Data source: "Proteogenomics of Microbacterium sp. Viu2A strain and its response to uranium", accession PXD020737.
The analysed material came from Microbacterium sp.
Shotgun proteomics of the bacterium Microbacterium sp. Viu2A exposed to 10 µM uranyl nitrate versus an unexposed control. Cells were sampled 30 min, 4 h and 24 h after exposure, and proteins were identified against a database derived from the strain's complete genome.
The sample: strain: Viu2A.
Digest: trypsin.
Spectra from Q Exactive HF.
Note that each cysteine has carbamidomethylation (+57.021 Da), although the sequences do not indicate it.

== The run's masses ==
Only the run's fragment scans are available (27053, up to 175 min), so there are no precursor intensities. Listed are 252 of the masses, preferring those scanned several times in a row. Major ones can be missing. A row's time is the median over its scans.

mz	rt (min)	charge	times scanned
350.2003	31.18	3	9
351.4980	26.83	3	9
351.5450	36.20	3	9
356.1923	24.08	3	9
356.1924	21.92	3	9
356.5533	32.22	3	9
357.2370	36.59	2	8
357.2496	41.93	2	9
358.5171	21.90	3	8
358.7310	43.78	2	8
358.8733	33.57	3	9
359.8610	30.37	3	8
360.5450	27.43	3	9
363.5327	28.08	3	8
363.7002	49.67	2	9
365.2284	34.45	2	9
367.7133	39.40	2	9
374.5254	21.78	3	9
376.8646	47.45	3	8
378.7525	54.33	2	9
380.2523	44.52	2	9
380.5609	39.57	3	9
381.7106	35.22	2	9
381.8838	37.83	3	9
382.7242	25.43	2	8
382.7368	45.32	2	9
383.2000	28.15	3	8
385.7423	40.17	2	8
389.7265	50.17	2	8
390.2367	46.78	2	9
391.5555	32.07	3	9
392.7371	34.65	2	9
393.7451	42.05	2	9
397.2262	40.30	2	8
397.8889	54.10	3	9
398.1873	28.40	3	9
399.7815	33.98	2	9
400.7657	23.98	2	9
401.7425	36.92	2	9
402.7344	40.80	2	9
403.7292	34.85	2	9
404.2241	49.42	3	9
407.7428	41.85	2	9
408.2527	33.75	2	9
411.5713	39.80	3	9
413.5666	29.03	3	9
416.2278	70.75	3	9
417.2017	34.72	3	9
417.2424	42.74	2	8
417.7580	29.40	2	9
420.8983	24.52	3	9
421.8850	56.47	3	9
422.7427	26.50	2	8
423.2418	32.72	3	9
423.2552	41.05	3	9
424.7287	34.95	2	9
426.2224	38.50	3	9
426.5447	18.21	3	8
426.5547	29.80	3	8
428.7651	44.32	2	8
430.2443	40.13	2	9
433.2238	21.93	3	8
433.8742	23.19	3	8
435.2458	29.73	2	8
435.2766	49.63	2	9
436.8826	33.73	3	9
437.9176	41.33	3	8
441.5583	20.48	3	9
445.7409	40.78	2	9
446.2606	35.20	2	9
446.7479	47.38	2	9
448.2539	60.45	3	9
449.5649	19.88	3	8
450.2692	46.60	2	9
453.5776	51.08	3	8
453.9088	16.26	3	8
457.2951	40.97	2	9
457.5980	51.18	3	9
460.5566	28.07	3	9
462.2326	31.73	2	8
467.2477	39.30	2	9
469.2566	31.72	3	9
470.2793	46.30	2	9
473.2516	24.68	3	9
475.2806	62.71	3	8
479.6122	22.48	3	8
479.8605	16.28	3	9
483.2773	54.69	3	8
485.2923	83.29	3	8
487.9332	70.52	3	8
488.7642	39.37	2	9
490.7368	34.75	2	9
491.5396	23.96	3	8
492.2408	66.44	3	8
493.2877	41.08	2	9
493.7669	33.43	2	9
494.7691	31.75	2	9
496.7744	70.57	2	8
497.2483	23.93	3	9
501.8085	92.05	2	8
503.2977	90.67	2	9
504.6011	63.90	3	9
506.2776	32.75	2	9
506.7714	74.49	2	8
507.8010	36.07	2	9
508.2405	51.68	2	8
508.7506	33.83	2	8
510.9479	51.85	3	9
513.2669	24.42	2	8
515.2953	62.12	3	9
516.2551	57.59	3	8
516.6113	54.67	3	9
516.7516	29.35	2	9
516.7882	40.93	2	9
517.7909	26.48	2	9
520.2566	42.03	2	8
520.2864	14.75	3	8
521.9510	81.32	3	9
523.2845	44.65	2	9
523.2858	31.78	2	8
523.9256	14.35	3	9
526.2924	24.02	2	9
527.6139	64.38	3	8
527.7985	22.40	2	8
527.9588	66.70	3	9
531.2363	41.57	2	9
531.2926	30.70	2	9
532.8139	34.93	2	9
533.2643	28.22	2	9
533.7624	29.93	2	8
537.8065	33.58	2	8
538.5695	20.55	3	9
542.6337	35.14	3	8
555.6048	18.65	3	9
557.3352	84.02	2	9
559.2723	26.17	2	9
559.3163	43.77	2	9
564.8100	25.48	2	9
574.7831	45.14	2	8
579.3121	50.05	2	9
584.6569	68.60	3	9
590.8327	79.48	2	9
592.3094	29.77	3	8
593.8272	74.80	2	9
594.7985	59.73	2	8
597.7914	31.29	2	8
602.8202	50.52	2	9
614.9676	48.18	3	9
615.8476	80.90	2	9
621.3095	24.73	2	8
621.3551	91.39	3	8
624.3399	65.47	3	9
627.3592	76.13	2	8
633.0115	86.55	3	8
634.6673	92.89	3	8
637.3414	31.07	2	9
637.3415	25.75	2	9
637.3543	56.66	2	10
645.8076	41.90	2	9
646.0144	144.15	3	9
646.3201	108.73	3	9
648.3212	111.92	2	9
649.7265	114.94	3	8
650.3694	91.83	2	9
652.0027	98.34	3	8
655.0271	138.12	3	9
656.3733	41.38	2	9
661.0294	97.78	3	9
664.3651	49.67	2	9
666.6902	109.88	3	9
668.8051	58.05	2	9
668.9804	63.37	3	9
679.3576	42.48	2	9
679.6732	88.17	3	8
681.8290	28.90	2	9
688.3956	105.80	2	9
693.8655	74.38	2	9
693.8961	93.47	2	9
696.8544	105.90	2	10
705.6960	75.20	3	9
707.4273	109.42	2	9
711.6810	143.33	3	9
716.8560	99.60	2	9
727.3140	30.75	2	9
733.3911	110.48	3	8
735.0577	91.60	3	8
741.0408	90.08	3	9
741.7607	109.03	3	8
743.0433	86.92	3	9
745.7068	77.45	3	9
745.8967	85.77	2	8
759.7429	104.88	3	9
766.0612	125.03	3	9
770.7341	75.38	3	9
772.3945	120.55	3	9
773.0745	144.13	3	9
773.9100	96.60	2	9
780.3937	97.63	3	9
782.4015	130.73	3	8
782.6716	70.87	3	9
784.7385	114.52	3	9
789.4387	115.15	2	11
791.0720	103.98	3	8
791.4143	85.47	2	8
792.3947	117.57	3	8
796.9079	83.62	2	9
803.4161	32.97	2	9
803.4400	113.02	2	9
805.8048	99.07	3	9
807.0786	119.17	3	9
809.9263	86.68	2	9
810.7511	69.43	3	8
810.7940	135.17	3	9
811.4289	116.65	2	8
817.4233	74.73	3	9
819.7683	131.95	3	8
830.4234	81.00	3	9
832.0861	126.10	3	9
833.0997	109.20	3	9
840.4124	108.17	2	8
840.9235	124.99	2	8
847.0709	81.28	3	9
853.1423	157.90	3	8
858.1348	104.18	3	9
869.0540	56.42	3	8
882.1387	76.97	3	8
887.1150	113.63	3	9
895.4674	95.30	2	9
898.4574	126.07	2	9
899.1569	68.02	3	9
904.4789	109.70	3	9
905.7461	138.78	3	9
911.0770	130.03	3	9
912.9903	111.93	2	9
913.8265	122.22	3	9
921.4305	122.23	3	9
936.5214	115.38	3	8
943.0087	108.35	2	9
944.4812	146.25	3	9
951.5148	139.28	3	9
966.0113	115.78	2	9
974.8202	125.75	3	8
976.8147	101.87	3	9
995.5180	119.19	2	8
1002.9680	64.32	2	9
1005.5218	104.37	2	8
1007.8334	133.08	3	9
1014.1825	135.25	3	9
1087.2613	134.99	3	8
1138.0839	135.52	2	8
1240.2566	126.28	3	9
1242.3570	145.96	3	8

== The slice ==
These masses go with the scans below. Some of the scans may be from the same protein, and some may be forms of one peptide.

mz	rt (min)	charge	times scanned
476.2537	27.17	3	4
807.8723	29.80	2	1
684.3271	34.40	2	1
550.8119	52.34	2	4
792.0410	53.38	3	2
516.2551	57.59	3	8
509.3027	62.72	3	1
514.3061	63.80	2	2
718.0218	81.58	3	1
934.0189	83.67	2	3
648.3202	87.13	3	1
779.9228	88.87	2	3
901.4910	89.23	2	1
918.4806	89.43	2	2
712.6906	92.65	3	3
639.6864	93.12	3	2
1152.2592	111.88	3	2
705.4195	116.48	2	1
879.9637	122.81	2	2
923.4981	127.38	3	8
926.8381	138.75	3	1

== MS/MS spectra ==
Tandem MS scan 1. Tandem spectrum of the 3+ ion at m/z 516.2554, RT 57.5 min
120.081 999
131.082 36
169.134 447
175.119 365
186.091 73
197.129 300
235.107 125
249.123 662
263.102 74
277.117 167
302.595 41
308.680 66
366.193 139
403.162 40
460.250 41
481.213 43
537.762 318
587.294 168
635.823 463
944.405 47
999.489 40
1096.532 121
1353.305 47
Fragment ions:
175.119,y1
460.250,y4
308.680,y5^2
366.193,y6^2
537.762,y9^2
587.294,y10^2
635.823,y11^2
277.117,b2
944.405,y8-NH3
249.123,a2
169.134,internal-PV-CO
197.129,internal-PV
120.081,F immonium
Peptide: FEPVLDDDRGIDR [low]; else FEPVIDDDRGLDR [low]

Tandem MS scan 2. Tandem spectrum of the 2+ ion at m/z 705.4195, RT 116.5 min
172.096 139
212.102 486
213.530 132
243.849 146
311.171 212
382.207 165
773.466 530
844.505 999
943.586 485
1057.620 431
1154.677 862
Fragment ions:
773.466,y6
844.505,y7
943.586,y8
1057.620,y9
1154.677,y10
212.102,internal-PN
311.171,internal-PNV
382.207,internal-PNVA
Peptide: AALPNVAIQMLLR [high]

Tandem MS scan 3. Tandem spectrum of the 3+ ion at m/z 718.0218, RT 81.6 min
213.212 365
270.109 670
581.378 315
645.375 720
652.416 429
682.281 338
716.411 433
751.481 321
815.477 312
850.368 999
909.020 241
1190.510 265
Fragment ions:
645.375,y5
716.411,y6
815.477,y7
682.281,b7
850.368,b9
1190.510,b13
581.378,y5-CH4SO
652.416,y6-CH4SO
751.481,y7-CH4SO
270.109,internal-PDG
Peptide: HVDGSEGPAPDGAFVAPM(ox)LLR [high]

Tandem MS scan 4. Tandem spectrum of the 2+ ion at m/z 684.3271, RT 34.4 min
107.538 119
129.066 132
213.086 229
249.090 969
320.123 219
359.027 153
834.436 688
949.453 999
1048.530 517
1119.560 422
Fragment ions:
834.436,y8
949.453,y9
1048.530,y10
1119.560,y11
249.090,b2
320.123,b3
Peptide: M(ox)TAVDGTETISAR [high]

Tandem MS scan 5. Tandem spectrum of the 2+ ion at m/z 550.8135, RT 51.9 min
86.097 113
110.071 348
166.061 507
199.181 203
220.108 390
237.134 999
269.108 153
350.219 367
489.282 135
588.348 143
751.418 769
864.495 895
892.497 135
Fragment ions:
489.282,y5
588.348,y6
751.418,y7
864.495,y8
237.134,b2
350.219,b3
86.097,L/I immonium
110.071,H immonium
Peptide: VHLYVGSIGR [high]

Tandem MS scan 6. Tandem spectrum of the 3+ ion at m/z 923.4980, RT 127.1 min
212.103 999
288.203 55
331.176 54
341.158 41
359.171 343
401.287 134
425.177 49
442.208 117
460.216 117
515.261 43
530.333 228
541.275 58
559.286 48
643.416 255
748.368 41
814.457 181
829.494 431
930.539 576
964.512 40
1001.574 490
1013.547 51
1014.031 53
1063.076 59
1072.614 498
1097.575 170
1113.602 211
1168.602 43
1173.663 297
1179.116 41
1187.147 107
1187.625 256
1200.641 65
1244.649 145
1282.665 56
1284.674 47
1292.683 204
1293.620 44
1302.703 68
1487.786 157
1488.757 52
Fragment ions:
288.203,y2
401.287,y3
530.333,y4
643.416,y5
829.494,y6
930.539,y7
1001.574,y8
1072.614,y9
1173.663,y10
1302.703,y11
1487.786,y13
1013.547,y18^2
1063.076,y19^2
1113.602,y20^2
1187.147,y21^2
1292.683,y23^2
212.103,internal-PN
359.171,internal-PNF
460.216,internal-PNFT
559.286,internal-PNFTV
Peptide: AIPNFTVVRPADANETAATWLEILR [very high]

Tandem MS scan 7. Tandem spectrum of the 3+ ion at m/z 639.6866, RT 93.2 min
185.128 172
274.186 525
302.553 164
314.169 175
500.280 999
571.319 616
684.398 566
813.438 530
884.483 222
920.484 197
Fragment ions:
274.186,y2
500.280,y4
571.319,y5
684.398,y6
813.438,y7
884.483,y8
920.484,b9
185.128,internal-AL
314.169,internal-LAE
Peptide: VPAEHITTALAELAPEVR [high]

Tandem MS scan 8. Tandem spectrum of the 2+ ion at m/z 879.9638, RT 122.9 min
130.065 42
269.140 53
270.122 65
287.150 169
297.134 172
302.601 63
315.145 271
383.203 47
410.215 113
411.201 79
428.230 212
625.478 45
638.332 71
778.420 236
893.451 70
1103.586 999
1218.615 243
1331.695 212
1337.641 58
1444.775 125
Fragment ions:
778.420,y7
893.451,y8
1103.586,y10
1218.615,y11
1331.695,y12
1444.775,y13
315.145,b2
428.230,b3
297.134,b2-H2O
410.215,b3-H2O
411.201,b3-NH3
638.332,b5-H2O
287.150,a2
Peptide: QWIIDPIDGTANFLR [high]

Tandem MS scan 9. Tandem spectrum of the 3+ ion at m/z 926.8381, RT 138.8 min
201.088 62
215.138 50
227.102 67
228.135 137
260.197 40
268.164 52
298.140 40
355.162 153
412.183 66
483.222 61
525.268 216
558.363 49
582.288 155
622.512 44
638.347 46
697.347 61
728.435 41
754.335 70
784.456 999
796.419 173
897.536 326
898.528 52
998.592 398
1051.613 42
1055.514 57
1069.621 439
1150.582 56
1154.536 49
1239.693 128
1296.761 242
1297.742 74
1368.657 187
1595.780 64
Fragment ions: no assignments
Peptide: no confident match
A peptide near this m/z would explain some peaks: LTPEQQVGDSLAELGGLATLPEANIIK, charge 3, m/z 926.50; its peaks: b2 215.138, y2 260.197, y5 558.363, b6 697.347, y7 784.456, b7 796.419, y8 897.536, y9 998.592, y10 1069.621, y13 1296.761, b13 1368.657

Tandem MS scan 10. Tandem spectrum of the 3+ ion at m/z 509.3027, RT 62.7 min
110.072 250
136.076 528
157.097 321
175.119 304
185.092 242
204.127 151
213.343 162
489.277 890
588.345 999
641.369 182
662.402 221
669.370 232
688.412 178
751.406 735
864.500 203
Compared with scan 5, this peptide measures about 425.27 Da heavier. Recurring here: that scan's y5, y6, y7 and y8. Moved by the same mass: scan 5's b2 to 662.402 (b6 here).
Fragment ions:
175.119,y1
489.277,y5
588.345,y6
751.406,y7
864.500,y8
185.092,b2
662.402,b6
157.097,a2
110.072,H immonium
136.076,Y immonium
Peptide: SPIKVHLYVGSIGR [high]

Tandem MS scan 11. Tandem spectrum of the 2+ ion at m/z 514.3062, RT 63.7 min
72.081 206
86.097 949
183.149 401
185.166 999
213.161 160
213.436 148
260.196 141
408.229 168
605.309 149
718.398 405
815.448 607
Fragment ions:
260.196,y2
605.309,y5
718.398,y6
815.448,y7
408.229,y7^2
213.161,b2
185.166,a2
72.081,V immonium
86.097,L/I immonium
Peptide: LVPLESELK [very high]

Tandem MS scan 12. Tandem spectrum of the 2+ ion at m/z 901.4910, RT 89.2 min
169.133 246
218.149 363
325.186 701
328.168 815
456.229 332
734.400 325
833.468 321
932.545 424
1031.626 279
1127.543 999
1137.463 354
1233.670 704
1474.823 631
Fragment ions:
218.149,y2
734.400,y8
833.468,y9
932.545,y10
1031.626,y11
1233.670,y13
1474.823,y16
328.168,b3
456.229,b5
325.186,internal-PVGA
Peptide: MPVGALDSVVVSGTTAVAK [high]

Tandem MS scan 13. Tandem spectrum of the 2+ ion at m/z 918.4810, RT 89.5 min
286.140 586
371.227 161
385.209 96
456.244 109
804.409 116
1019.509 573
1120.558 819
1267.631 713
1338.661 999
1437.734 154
Fragment ions:
1019.509,y10
1120.558,y11
1267.631,y12
1338.661,y13
1437.734,y14
286.140,b3
385.209,internal-GDLV
Peptide: LGDLVAFTGSASTAEQLR [high]

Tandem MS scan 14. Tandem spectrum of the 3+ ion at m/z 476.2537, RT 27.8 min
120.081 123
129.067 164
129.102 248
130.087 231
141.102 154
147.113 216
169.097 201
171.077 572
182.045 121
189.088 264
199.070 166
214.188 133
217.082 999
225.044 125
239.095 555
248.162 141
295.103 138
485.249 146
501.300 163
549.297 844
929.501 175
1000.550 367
Fragment ions:
147.113,y1
248.162,y2
929.501,y8
1000.550,y9
549.297,y10^2
217.082,b2
129.102,y1-H2O
130.087,y1-NH3
199.070,b2-H2O
189.088,a2
141.102,internal-PA-CO
169.097,internal-PA
Peptide: TDLPAAYRPHGTK [very high]

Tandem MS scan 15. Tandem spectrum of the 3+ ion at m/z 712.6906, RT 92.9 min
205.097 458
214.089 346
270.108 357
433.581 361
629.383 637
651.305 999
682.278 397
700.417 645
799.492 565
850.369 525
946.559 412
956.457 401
Against scan 3, this peptide measures about 15.99 Da lighter. Recurring here: that scan's b7 and b9. Moved by the same mass: scan 3's y5 to 629.383, y6 to 700.417, y7 to 799.492.
Fragment ions:
629.383,y5
700.417,y6
799.492,y7
946.559,y8
205.097,b4^2
682.278,b7
850.369,b9
270.108,internal-PDG
Peptide: HVDGSEGPAPDGAFVAPMLLR [high]

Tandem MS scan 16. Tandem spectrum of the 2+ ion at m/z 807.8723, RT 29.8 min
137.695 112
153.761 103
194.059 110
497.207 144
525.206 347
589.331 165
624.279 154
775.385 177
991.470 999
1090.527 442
Fragment ions:
589.331,y5
775.385,y7
991.470,y9
1090.527,y10
525.206,b5
624.279,b6
Peptide: ADNSHVTDADLATER [high]

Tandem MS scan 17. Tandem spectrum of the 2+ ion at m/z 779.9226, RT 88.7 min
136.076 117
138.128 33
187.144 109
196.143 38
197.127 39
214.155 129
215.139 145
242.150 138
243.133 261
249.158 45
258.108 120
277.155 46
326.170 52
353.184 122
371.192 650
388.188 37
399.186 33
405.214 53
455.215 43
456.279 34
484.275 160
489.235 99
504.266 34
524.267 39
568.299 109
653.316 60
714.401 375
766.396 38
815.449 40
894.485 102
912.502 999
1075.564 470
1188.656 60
Fragment ions:
504.266,y4
714.401,y6
815.449,y7
912.502,y8
1075.564,y9
1188.656,y10
243.133,b2
371.192,b3
484.275,b4
894.485,y8-H2O
353.184,b3-H2O
215.139,a2
456.279,a4
214.155,internal-QL-CO
242.150,internal-QL
249.158,internal-LY-CO
258.108,internal-EQ
277.155,internal-LY
326.170,internal-PID
405.214,internal-QLY
455.215,internal-PIDE
524.267,internal-PTPID
568.299,internal-PIDEL
653.316,internal-PTPIDE
136.076,Y immonium
Peptide: LEQLYPTPIDELK [very high]

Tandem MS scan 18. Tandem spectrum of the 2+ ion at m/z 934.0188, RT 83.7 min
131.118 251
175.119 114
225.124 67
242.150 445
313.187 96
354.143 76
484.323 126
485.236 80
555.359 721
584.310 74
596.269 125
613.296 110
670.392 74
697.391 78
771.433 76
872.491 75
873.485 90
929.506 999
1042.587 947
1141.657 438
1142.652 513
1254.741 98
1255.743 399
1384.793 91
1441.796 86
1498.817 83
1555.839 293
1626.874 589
Fragment ions:
175.119,y1
484.323,y4
555.359,y5
670.392,y6
771.433,y7
872.491,y8
929.506,y9
1042.587,y10
1141.657,y11
1254.741,y12
242.150,b2
313.187,b3
613.296,b7
225.124,b2-NH3
596.269,b7-NH3
1142.652,y11+i
Peptide: LQAGGGELVIGTTDAPIVR [very high]

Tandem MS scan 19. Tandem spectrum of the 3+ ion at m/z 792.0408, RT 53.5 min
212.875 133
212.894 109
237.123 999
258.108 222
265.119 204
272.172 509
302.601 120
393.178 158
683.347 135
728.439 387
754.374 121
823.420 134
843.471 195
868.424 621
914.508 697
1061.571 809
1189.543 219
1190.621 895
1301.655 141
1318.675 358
Fragment ions:
823.420,y7
1189.543,y11
683.347,b7
754.374,b8
868.424,b9
Peptide: SRPDVGAANPGYGDGHGFEETLK [low]

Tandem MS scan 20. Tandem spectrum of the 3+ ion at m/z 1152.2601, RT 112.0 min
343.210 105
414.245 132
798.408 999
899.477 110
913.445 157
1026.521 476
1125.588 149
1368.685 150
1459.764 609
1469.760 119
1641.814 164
Fragment ions:
343.210,y3
414.245,y4
798.408,y8
913.445,y9
1026.521,y10
1125.588,y11
1368.685,y13
1469.760,y14
1641.814,y16
899.477,b9
1459.764,b15
Peptide: GRAPIGAFESLTSTAPGTVTATGWVLDPDTAAPAR [high]

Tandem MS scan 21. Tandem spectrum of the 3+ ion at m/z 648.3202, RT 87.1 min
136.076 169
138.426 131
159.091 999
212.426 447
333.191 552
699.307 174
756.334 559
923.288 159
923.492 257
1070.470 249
Fragment ions:
333.191,y2
699.307,b5
756.334,b6
1070.470,b8
136.076,Y immonium
159.091,W immonium
Peptide: RYESYGWQVQVVDWK [high]

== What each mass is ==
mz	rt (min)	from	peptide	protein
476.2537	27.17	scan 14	TDLPAAYRPHGTK	Hemagglutinin (A0AAJ5SJY6)
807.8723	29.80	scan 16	ADNSHVTDADLATER	Histidinol-phosphatase (A0AAD3ZZW1)
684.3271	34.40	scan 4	M(ox)TAVDGTETISAR	Histidinol-phosphatase (A0AAD3ZZW1)
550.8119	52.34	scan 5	VHLYVGSIGR	Hemagglutinin (A0AAJ5SJY6)
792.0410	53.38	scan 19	SRPDVGAANPGYGDGHGFEETLK (uncertain)	Hemagglutinin (A0AAJ5SJY6), if the peptide is right
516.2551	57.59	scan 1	FEPVLDDDRGIDR (I or L uncertain)	Multifunctional oxoglutarate decarboxylase/oxoglutarate dehydrogenase thiamine pyrophosphate-binding subunit/dihydrolipoyllysine-residue succinyltransferase subunit (A0AAD3ZZE2)
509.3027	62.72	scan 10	SPIKVHLYVGSIGR	Hemagglutinin (A0AAJ5SJY6)
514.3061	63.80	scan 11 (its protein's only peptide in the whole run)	LVPLESELK	Bifunctional (P)ppGpp synthetase/guanosine-3',5'-bis(Diphosphate) 3'-pyrophosphohydrolase (A0ACD4BAH1) (rests on one peptide)
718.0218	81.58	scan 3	HVDGSEGPAPDGAFVAPM(ox)LLR	Putative phenylacetic acid degradation protein PaaN (A0A4Y4B432)
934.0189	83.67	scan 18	LQAGGGELVIGTTDAPIVR	Putative phenylacetic acid degradation protein PaaN (A0A4Y4B432)
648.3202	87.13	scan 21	RYESYGWQVQVVDWK	Transketolase (A0AAD4A0F8)
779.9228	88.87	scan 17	LEQLYPTPIDELK	Multifunctional oxoglutarate decarboxylase/oxoglutarate dehydrogenase thiamine pyrophosphate-binding subunit/dihydrolipoyllysine-residue succinyltransferase subunit (A0AAD3ZZE2)
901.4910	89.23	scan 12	MPVGALDSVVVSGTTAVAK	Hemagglutinin (A0AAJ5SJY6)
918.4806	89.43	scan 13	LGDLVAFTGSASTAEQLR	Putative phenylacetic acid degradation protein PaaN (A0A4Y4B432)
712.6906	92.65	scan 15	HVDGSEGPAPDGAFVAPMLLR	Putative phenylacetic acid degradation protein PaaN (A0A4Y4B432)
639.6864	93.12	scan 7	VPAEHITTALAELAPEVR	hisD
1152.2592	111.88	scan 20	GRAPIGAFESLTSTAPGTVTATGWVLDPDTAAPAR	Hemagglutinin (A0AAJ5SJY6)
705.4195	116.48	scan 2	AALPNVAIQMLLR	Pyruvate carboxylase (A0AAD3X5Q4)
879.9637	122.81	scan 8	QWIIDPIDGTANFLR	Histidinol-phosphatase (A0AAD3ZZW1)
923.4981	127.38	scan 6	AIPNFTVVRPADANETAATWLEILR	Transketolase (A0AAD4A0F8)
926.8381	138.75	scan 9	not assigned	-

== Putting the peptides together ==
- Scans 1 and 17: 2 peptides of Multifunctional oxoglutarate decarboxylase/oxoglutarate dehydrogenase thiamine pyrophosphate-binding subunit/dihydrolipoyllysine-residue succinyltransferase subunit (F6W70_06085, A0AAD3ZZE2, Microbacterium maritypicum). These scans cover residues 1096-1108 and 1142-1154 of its 1228 residues.
- Scans 3, 13, 15 and 18: 3 peptides of Putative phenylacetic acid degradation protein PaaN (MLI01_12710, A0A4Y4B432, Microbacterium maritypicum). These scans cover residues 227-244 and 357-396 of its 693 residues.
- Scans 4, 8 and 16: 3 peptides of Histidinol-phosphatase (F6W70_07110, A0AAD3ZZW1, Microbacterium maritypicum). These scans cover residues 43-57, 86-100 and 234-246 of its 265 residues.
- Scans 5, 10, 12, 14 and 20: 5 peptides of Hemagglutinin (PWF71_10790, A0AAJ5SJY6, Microbacterium maritypicum). These scans cover residues 445-457, 504-538, 617-635 and 645-658 of its 938 residues. Scan 19 may belong here too.
- Scans 6 and 21: 2 peptides of Transketolase (F6W70_09390, A0AAD4A0F8, Microbacterium maritypicum). These scans cover residues 213-227 and 506-530 of its 703 residues.